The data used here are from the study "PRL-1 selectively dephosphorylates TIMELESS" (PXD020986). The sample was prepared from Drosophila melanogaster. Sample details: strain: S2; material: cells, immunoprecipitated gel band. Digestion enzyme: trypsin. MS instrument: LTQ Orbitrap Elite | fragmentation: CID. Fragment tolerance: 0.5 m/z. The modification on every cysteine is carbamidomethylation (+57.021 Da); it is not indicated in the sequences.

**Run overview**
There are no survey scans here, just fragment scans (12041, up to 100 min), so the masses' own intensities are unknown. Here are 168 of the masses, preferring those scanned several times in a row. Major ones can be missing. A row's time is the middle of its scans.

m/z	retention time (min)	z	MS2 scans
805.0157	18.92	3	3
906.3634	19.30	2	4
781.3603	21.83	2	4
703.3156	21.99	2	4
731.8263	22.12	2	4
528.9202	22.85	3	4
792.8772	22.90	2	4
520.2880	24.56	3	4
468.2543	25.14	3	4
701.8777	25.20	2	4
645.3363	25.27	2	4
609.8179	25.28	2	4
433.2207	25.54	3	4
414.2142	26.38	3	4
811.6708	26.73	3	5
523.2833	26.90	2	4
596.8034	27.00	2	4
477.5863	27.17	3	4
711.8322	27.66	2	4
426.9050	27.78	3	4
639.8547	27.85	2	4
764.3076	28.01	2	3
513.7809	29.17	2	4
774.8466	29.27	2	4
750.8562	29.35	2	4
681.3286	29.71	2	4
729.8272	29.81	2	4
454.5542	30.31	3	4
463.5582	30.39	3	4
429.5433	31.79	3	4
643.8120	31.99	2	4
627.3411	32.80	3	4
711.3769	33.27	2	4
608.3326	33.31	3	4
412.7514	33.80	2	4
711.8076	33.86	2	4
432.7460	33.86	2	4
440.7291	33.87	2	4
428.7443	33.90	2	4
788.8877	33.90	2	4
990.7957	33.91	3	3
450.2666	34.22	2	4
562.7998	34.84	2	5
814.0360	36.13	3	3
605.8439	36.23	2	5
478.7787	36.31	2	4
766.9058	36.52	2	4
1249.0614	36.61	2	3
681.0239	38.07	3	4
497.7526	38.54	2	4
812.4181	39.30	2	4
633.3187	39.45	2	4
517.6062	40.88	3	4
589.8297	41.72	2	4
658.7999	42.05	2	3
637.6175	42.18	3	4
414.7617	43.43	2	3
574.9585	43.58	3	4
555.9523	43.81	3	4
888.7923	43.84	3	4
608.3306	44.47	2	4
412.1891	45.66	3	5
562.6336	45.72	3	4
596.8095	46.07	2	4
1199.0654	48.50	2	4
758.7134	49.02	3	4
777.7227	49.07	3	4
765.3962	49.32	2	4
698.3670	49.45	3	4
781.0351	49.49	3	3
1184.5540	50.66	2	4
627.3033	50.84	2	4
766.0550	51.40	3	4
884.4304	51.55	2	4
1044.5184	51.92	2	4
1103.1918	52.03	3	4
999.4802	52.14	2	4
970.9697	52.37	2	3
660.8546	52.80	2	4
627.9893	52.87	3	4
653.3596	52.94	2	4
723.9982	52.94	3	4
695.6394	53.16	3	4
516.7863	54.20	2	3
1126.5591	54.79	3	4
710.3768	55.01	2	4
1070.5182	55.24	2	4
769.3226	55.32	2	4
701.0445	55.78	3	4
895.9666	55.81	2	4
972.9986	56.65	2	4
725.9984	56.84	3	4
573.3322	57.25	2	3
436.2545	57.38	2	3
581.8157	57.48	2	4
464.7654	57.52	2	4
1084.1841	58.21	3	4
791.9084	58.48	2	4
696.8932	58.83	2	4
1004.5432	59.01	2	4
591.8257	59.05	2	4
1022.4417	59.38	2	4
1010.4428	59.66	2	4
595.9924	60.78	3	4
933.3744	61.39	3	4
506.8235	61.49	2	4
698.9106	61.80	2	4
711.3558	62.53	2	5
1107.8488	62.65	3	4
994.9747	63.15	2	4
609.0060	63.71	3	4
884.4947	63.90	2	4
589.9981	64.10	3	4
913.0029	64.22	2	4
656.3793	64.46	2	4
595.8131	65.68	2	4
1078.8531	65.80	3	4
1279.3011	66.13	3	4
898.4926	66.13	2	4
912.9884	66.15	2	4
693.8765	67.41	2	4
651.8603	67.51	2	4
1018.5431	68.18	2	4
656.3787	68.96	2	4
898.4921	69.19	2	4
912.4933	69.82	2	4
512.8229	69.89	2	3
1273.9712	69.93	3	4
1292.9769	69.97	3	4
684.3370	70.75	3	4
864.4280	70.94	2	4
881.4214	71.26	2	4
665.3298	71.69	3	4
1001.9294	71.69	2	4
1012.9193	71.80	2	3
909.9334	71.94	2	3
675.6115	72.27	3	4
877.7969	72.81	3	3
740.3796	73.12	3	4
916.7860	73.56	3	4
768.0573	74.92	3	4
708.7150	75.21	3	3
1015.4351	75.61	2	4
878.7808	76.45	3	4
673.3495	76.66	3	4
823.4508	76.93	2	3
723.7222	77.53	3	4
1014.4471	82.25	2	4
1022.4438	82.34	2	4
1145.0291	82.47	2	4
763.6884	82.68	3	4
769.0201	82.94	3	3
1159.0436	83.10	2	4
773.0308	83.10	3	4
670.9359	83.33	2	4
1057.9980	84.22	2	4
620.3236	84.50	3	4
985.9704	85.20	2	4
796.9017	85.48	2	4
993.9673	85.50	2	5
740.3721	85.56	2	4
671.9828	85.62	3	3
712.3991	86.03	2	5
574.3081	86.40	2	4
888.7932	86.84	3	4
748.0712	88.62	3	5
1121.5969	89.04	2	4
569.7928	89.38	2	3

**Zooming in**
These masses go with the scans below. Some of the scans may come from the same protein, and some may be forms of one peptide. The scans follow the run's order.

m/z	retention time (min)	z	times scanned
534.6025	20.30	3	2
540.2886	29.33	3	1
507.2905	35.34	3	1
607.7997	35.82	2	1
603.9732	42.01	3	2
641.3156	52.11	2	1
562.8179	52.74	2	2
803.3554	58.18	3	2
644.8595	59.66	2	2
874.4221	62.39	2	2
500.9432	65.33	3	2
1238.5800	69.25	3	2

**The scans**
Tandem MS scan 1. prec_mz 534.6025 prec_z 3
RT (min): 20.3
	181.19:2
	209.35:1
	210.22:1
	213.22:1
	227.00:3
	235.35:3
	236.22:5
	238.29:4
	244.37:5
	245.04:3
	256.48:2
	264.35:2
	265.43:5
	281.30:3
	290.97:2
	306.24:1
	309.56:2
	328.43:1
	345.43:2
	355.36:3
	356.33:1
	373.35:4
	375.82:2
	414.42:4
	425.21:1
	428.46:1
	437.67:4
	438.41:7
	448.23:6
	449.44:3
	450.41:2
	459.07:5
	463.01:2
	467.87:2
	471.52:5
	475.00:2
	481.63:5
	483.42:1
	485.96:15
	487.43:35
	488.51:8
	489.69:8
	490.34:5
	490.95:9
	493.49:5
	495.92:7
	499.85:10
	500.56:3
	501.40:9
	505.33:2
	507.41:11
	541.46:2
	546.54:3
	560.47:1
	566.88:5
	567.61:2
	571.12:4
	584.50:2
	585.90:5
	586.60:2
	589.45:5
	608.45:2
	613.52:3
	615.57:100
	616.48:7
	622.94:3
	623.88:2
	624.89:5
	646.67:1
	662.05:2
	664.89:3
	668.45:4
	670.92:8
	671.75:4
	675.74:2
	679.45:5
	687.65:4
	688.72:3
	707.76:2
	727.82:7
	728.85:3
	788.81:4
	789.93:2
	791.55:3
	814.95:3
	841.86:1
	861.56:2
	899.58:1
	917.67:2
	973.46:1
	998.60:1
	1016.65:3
Peptide candidates:
#1 M(ox)PQPAADSTTVPSKR - confident, 99%
Identified fragments: 245.04 -> b2+ | 438.41 -> y8++ | 485.96 -> y14+++ | 487.43 -> y4+ | 488.51 -> y4+ isotope | 495.92 -> y9++ | 499.85 -> b10-H2O++ | 566.88 -> y11++ | 615.57 -> y12++ | 679.45 -> y13++

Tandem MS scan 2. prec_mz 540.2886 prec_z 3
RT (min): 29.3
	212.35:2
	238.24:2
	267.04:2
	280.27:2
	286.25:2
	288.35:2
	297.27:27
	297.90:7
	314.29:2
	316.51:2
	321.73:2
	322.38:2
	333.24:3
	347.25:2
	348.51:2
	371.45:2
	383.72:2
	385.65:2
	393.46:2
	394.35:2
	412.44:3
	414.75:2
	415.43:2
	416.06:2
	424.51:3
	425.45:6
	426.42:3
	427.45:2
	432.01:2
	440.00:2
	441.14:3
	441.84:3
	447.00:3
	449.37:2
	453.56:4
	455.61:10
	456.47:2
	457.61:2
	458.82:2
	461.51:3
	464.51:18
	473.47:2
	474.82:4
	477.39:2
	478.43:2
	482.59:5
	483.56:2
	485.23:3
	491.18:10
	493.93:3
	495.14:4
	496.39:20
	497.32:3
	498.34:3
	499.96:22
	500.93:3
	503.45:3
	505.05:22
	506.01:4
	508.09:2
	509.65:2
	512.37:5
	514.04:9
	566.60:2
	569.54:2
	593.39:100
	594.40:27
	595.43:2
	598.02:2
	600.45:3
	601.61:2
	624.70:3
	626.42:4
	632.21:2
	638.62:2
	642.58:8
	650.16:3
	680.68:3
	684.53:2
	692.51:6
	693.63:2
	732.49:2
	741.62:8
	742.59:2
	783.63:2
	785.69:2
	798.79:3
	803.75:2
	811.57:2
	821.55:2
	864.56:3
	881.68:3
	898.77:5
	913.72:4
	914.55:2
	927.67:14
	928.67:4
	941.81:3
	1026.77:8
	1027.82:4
Peptide candidates:
#1 IKGQSQVGEVPASYR - confident, 99%
Identified fragments: 297.27 -> y5++ | 425.45 -> y3+ | 455.61 -> b9-H2O++ | 464.51 -> b9++ | 496.39 -> y4+ | 497.32 -> y4+ isotope | 505.05 -> b10-H2O++ | 514.04 -> b10++ | 593.39 -> y5+ | 594.40 -> y5+ isotope | 642.58 -> b6+ | 692.51 -> y6+ | 693.63 -> y6+ isotope | 741.62 -> b7+ | 742.59 -> b7+ isotope | 927.67 -> b9+ | 928.67 -> b9+ isotope | 1026.77 -> b10+ | 1027.82 -> b10+ isotope

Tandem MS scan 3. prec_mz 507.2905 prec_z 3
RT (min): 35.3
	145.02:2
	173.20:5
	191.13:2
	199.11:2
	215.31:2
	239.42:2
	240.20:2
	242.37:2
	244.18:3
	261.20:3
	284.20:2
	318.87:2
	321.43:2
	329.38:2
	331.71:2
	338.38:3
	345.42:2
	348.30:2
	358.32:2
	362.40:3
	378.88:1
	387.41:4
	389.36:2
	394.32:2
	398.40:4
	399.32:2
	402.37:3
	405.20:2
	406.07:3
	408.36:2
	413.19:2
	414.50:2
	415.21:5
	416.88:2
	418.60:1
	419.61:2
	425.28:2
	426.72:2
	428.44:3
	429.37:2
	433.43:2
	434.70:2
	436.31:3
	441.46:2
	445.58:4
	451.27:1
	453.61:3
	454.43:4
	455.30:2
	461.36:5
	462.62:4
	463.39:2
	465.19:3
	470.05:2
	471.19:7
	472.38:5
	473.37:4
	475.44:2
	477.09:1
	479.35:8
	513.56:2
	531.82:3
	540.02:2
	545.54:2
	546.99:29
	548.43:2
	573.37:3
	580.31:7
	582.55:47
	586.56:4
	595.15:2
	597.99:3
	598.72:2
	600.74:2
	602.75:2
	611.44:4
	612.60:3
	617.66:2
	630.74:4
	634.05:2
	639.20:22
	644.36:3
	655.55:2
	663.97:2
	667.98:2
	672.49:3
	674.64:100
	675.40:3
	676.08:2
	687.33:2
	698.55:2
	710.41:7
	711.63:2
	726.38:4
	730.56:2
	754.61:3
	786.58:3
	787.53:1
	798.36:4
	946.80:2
Peptide candidates: no peptide assigned

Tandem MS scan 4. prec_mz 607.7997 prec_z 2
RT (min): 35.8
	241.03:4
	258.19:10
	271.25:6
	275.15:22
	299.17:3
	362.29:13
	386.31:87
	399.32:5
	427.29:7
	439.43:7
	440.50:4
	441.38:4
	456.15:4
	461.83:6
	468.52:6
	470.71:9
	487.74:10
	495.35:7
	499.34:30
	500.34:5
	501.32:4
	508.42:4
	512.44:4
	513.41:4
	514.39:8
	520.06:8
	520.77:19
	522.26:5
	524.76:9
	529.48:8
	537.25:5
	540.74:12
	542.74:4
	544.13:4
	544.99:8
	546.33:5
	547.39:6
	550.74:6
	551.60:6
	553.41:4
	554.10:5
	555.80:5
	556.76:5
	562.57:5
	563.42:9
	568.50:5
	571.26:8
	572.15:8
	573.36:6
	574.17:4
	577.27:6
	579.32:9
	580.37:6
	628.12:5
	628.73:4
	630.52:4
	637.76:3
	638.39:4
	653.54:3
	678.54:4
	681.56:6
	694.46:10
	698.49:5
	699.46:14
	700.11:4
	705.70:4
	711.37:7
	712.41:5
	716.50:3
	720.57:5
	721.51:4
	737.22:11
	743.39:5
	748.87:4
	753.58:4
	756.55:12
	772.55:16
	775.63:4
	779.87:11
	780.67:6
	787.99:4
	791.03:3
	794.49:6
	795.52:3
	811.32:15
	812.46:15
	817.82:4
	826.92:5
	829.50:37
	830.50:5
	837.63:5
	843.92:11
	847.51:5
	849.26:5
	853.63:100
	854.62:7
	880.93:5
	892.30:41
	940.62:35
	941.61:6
Peptide candidates:
#1 NCSPGSLIPNR - confident, 99%
Identified fragments: 258.19 -> b2-NH3+ | 271.25 -> y2-H2O+ | 275.15 -> b2+ | 362.29 -> b3+ | 386.31 -> y3+ | 499.34 -> y4+ | 500.34 -> y4+ isotope | 699.46 -> y6+ | 756.55 -> y7+ | 829.50 -> b8+ | 830.50 -> b8+ isotope | 853.63 -> y8+ | 854.62 -> y8+ isotope | 940.62 -> y9+ | 941.61 -> y9+ isotope

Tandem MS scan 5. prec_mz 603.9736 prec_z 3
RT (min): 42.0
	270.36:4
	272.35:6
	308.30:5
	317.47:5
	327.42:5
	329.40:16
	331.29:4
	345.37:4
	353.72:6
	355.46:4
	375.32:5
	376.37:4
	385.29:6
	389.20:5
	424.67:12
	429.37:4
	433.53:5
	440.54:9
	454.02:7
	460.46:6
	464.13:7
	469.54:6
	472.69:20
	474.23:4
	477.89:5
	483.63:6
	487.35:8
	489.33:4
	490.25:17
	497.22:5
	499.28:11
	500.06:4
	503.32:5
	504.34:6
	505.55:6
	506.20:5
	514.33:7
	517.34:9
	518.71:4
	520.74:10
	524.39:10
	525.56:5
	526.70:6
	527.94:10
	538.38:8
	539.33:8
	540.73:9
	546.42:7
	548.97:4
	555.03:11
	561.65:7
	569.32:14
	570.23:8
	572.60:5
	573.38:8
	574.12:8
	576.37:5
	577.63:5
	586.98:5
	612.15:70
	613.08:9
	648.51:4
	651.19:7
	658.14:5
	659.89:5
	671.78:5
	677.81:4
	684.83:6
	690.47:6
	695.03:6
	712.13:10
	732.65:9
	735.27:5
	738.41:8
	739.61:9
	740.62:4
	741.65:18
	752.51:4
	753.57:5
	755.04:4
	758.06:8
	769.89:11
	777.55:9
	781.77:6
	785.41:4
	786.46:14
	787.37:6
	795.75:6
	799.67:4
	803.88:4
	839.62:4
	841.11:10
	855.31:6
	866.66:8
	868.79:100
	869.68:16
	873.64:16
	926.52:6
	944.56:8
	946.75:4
Peptide candidates:
#1 SHSILTVGAASDDNLGPR - fairly confident, 90%
Identified fragments: 272.35 -> y2+ | 329.40 -> y3+ | 732.65 -> b15-H2O++ | 769.89 -> b16++ | 777.55 -> b8-H2O+ | 786.46 -> y7+ | 787.37 -> y7+ isotope | 866.66 -> b9+ | 873.64 -> y8+ | 944.56 -> y9+

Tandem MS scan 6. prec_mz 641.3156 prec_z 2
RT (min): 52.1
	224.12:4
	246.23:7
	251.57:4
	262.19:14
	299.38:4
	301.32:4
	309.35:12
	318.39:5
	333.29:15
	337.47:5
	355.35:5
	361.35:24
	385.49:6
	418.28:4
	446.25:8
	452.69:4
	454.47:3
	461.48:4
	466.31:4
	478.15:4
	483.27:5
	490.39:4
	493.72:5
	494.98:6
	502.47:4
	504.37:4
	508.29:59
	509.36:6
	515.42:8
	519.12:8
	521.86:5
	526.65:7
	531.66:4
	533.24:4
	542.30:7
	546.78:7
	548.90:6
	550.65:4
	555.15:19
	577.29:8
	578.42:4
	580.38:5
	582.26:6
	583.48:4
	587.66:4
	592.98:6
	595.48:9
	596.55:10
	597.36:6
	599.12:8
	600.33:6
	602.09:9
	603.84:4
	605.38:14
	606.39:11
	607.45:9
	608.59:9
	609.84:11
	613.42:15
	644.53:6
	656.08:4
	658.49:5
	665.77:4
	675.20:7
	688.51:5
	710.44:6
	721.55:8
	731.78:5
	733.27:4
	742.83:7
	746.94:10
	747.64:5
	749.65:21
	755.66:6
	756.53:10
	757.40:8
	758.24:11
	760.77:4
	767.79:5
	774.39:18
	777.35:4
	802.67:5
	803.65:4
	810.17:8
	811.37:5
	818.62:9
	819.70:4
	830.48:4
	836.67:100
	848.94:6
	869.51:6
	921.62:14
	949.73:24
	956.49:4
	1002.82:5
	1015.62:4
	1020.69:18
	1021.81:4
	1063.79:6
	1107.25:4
Peptide candidates:
#1 GDCISQLFVSR - confident, 99%
Identified fragments: 262.19 -> y2+ | 333.29 -> b3+ | 361.35 -> y3+ | 446.25 -> b4+ | 508.29 -> y4+ | 509.36 -> y4+ isotope | 515.42 -> b5-H2O+ | 749.65 -> y6+ | 756.53 -> b7-H2O+ | 774.39 -> b7+ | 818.62 -> y7-H2O+ | 836.67 -> y7+ | 921.62 -> b8+ | 949.73 -> y8+ | 1020.69 -> b9+ | 1021.81 -> b9+ isotope

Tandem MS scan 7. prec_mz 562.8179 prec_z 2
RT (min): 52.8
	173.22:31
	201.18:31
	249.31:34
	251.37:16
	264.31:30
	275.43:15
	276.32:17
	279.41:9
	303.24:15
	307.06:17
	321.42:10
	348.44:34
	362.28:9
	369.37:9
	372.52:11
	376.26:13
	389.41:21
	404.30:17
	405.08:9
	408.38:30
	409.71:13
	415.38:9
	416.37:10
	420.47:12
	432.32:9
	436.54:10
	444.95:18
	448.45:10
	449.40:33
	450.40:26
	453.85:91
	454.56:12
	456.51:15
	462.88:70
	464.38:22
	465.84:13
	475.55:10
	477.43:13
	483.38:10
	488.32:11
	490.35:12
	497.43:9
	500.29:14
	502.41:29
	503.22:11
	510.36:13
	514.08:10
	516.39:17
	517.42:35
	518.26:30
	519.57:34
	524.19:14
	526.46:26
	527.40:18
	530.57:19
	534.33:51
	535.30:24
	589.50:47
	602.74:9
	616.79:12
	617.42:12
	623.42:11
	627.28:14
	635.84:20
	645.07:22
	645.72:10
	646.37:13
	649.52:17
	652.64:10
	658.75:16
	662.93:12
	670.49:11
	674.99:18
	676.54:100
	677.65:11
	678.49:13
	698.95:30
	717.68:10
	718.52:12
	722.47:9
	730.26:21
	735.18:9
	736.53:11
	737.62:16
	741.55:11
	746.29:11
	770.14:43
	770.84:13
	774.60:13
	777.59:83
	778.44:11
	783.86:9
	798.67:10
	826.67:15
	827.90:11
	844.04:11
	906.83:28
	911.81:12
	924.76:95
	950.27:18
Peptide candidates:
#1 SLFTSSLITR - confident, 99%
Identified fragments: 173.22 -> a2+ | 201.18 -> b2+ | 276.32 -> y2+ | 348.44 -> b3+ | 389.41 -> y3+ | 449.40 -> b4+ | 462.88 -> y8++ | 502.41 -> y4+ | 503.22 -> y4+ isotope | 519.57 -> y9++ | 589.50 -> y5+ | 623.42 -> b6+ | 676.54 -> y6+ | 677.65 -> y6+ isotope | 718.52 -> b7-H2O+ | 736.53 -> b7+ | 777.59 -> y7+ | 778.44 -> y7+ isotope | 924.76 -> y8+

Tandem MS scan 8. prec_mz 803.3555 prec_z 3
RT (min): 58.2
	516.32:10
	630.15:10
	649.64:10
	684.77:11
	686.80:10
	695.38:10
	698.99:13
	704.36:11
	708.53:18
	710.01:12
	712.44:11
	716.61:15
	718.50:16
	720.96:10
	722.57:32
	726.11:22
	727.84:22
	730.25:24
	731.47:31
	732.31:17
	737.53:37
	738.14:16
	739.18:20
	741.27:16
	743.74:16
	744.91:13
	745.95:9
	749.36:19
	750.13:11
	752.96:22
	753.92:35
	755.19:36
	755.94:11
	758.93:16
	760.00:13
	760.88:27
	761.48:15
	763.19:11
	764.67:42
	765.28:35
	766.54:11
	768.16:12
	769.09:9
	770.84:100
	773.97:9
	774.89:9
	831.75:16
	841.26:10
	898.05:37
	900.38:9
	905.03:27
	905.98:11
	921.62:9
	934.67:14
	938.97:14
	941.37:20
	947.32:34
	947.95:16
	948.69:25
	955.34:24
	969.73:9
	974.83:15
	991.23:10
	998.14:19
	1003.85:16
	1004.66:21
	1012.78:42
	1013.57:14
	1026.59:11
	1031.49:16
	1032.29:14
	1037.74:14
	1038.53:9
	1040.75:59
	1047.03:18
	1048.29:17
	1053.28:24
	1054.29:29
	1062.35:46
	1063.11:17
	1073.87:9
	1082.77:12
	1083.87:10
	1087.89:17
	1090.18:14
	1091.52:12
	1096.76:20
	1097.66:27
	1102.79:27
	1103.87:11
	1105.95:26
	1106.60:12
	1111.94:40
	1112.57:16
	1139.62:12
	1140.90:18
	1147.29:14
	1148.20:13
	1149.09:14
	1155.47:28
Peptide candidates: unknown

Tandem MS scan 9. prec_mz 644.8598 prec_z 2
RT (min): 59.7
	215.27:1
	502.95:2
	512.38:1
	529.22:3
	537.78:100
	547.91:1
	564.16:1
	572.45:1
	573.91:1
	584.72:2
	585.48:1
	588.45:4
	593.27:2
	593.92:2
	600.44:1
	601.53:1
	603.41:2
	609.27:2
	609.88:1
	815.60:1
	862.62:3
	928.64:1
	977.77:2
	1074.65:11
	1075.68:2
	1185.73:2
Peptide candidates:
#1 LTPDNFEVLLK - confident, 99%
Identified fragments: 215.27 -> b2+ | 537.78 -> y9++ | 588.45 -> y10++ | 862.62 -> y7+ | 1074.65 -> y9+ | 1075.68 -> y9+ isotope

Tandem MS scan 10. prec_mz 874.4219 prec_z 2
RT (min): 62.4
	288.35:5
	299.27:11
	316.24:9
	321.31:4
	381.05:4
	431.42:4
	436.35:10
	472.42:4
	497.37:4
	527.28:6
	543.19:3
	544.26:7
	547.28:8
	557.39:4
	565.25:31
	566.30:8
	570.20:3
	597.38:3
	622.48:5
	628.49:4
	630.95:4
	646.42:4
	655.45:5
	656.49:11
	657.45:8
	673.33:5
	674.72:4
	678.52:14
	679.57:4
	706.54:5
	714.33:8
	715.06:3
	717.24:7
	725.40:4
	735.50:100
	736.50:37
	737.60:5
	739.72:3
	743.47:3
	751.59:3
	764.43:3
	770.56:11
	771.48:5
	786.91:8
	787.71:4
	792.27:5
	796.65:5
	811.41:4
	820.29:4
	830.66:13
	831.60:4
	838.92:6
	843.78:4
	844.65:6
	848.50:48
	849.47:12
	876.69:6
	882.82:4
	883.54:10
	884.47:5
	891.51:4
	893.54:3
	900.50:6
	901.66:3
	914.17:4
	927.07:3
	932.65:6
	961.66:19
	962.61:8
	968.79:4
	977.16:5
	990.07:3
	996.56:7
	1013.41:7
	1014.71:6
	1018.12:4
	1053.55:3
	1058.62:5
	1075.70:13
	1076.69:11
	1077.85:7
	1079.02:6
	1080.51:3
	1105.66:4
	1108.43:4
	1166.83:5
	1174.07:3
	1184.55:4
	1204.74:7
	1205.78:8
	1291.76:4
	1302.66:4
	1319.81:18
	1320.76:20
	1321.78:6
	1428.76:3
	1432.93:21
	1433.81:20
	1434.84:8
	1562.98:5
Peptide candidates:
#1 WEIDENILGLEDSSK - confident, 99%
Identified fragments: 288.35 -> a2+ | 299.27 -> b2-NH3+ | 316.24 -> b2+ | 321.31 -> y3+ | 436.35 -> y4+ | 547.28 -> y5-H2O+ | 565.25 -> y5+ | 566.30 -> y5+ isotope | 655.45 -> b5-H2O+ | 673.33 -> b5+ | 678.52 -> y6+ | 679.57 -> y6+ isotope | 735.50 -> y7+ | 736.50 -> y7+ isotope | 770.56 -> b6-NH3+ | 771.48 -> b6-NH3+ isotope | 848.50 -> y8+ | 849.47 -> y8+ isotope | 883.54 -> b7-NH3+ | 884.47 -> b7-NH3+ isotope | 900.50 -> b7+ | 901.66 -> b7+ isotope | 961.66 -> y9+ | 962.61 -> y9+ isotope | 996.56 -> b8-NH3+ | 1053.55 -> b9-NH3+ | 1058.62 -> y10-NH3+ | 1075.70 -> y10+ | 1076.69 -> y10+ isotope | 1204.74 -> y11+ | 1319.81 -> y12+ | 1432.93 -> y13+ | 1433.81 -> y13+ isotope

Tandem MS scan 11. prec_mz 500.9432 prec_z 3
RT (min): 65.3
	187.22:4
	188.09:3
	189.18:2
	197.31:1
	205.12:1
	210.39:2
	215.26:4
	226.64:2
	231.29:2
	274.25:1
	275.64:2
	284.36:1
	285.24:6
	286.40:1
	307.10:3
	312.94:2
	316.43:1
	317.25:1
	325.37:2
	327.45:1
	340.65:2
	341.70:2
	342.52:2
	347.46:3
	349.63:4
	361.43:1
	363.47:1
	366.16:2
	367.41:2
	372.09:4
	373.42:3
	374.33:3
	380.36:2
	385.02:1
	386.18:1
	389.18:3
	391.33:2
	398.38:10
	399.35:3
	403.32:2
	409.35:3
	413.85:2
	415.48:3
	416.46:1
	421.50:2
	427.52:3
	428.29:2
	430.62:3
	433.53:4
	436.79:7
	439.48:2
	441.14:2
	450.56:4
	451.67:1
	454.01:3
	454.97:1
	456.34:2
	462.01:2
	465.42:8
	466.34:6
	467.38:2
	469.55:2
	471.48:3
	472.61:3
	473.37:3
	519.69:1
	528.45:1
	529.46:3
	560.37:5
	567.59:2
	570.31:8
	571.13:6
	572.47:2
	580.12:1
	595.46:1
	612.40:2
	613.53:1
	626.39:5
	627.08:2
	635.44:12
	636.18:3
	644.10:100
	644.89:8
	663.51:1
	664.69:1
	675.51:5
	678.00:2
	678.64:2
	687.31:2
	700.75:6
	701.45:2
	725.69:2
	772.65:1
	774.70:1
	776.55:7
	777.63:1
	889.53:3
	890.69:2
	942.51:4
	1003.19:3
Peptide candidates:
#1 TLFHLLTDYLHK - confident, 99%
Identified fragments: 187.22 -> a2+ | 215.26 -> b2+ | 560.37 -> y4+ | 570.31 -> y9++ | 612.40 -> b5+ | 644.10 -> y10++ | 675.51 -> y5+ | 776.55 -> y6+ | 777.63 -> y6+ isotope | 889.53 -> y7+ | 890.69 -> y7+ isotope

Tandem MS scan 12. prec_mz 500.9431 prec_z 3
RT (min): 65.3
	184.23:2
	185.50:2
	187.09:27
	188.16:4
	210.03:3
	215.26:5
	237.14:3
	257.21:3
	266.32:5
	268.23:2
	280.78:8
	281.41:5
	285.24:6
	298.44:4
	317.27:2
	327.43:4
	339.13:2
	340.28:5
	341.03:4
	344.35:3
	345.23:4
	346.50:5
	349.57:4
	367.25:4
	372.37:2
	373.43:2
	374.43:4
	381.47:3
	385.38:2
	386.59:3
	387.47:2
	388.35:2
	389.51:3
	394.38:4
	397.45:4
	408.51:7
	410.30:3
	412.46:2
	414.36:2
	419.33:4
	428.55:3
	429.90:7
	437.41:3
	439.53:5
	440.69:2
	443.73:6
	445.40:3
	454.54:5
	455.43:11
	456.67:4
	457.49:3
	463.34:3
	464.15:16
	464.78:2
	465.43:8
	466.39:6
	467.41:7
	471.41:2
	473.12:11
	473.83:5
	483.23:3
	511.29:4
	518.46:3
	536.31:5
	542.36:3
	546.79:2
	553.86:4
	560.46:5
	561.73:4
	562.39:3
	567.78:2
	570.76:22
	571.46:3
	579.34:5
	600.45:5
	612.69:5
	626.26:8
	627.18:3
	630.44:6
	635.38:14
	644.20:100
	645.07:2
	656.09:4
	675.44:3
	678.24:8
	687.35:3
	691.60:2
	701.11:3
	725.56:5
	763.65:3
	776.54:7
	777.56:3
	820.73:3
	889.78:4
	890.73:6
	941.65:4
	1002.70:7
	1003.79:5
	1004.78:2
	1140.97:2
Same precursor as scan 11 and at about the same time. Recurring here: scan 11's b2+, y4+, y5+, y6+, y9++ and y10++.
Peptide candidates:
#1 TLFHLLTDYLHK - confident, 99%
Identified fragments: 187.09 -> a2+ | 215.26 -> b2+ | 397.45 -> y3+ | 560.46 -> y4+ | 570.76 -> y9++ | 644.20 -> y10++ | 675.44 -> y5+ | 678.24 -> b11++ | 725.56 -> b6+ | 776.54 -> y6+ | 777.56 -> y6+ isotope | 941.65 -> b8+ | 1002.70 -> y8+ | 1003.79 -> y8+ isotope

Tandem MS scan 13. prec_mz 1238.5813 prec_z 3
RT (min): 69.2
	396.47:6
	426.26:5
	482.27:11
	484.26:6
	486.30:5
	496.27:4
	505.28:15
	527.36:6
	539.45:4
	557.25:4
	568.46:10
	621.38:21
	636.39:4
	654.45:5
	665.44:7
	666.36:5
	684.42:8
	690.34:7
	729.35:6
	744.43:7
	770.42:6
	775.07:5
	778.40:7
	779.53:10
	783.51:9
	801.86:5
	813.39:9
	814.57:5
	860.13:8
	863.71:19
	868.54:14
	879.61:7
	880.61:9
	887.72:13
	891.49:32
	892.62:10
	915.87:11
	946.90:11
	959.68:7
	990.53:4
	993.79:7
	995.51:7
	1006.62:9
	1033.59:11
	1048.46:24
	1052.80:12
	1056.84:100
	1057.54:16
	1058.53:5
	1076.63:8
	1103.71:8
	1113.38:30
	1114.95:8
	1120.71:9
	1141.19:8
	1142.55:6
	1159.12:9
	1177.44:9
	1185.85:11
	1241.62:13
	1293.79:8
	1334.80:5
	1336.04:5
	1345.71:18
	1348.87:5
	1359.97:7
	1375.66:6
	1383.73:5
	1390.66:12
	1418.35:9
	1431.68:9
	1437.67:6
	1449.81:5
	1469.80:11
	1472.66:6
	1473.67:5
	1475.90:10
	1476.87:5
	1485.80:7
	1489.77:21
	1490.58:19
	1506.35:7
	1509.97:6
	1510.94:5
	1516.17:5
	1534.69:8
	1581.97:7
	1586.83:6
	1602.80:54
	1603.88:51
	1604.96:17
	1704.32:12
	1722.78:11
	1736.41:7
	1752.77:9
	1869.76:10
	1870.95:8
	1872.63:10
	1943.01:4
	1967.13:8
Peptide candidates:
#1 DKPDAAENESADFVLPAVQNQEIPEDLICGICR - confident, 99%
Identified fragments: 505.28 -> y4+ | 527.36 -> b5+ | 568.46 -> y9++ | 665.44 -> y5+ | 778.40 -> y6+ | 813.39 -> a8+ | 891.49 -> y7+ | 892.62 -> y7+ isotope | 990.53 -> b19-H2O++ | 1006.62 -> y8+ | 1056.84 -> y18++ or b20++ | 1057.54 -> b10+ | 1058.53 -> b10+ isotope | 1113.38 -> y19++ | 1120.71 -> b21++ | 1241.62 -> b23++ | 1293.79 -> y22++ | 1345.71 -> y11+ | 1390.66 -> b13+ | 1472.66 -> b14-NH3+ | 1473.67 -> b14-NH3+ isotope | 1489.77 -> b14+ | 1490.58 -> b14+ isotope | 1602.80 -> y13+ or b15+

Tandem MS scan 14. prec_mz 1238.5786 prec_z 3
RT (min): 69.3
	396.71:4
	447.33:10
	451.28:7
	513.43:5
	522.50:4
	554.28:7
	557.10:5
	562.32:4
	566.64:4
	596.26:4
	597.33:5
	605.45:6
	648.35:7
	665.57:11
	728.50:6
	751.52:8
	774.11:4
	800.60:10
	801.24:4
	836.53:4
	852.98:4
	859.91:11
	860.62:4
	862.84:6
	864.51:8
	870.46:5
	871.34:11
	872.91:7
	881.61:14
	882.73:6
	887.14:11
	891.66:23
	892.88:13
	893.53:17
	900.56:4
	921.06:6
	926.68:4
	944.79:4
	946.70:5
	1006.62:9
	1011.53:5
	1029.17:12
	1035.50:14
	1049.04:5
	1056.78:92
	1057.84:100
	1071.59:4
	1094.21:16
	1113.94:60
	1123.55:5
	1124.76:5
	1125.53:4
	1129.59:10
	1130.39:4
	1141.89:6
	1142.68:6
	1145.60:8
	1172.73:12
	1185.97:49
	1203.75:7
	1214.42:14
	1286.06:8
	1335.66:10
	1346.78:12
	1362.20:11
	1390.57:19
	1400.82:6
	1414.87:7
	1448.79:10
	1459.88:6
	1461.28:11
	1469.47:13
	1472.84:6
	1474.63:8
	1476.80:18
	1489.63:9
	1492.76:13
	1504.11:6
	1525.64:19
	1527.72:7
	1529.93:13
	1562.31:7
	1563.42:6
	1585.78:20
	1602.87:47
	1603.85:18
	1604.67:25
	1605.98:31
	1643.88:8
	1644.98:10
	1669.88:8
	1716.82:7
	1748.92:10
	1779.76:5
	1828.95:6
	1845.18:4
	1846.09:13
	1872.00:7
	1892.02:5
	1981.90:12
Same precursor as scan 13 and at about the same time. Recurring here: that scan's b10+, b13+, b14+, y5+, y7+ and y8+.
Peptide candidates:
#1 DKPDAAENESADFVLPAVQNQEIPEDLICGICR - fairly confident, 90%
Identified fragments: 648.35 -> y5-NH3+ | 665.57 -> y5+ | 891.66 -> y7+ | 1006.62 -> y8+ | 1056.78 -> y18++ or b20++ | 1057.84 -> b10+ | 1390.57 -> b13+ | 1474.63 -> y12+ | 1489.63 -> b14+ | 1525.64 -> b28++ | 1602.87 -> y13+ or b15+ | 1716.82 -> y14+

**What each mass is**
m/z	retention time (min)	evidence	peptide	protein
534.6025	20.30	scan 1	M(ox)PQPAADSTTVPSKR	snama
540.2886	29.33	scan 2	IKGQSQVGEVPASYR	snama
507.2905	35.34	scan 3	no label	-
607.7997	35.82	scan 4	NCSPGSLIPNR	snama
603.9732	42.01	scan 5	SHSILTVGAASDDNLGPR	snama
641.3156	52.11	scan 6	GDCISQLFVSR	eIF4G2
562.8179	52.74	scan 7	SLFTSSLITR	eIF4G2
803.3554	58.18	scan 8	no label	-
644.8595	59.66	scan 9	LTPDNFEVLLK	eIF4G2
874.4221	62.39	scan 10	WEIDENILGLEDSSK	snama
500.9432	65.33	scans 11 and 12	TLFHLLTDYLHK	eIF4G2
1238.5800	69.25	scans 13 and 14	DKPDAAENESADFVLPAVQNQEIPEDLICGICR	snama

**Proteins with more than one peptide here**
- Scans 1, 2, 4, 5, 10, 13 and 14: 6 peptides of Something that sticks like glue, isoform A (snama, Q9XZ21). These scans cover residues 138-152, 189-221, 261-271, 372-386, 903-920 and 934-948 of its 1231 residues.
- Scans 6, 7, 9, 11 and 12: 4 peptides of Eukaryotic translation initiation factor 4G2, isoform A (eIF4G2, Q9VCH1). These scans cover residues 1146-1156, 1284-1294, 1345-1354 and 1733-1744 of its 2072 residues.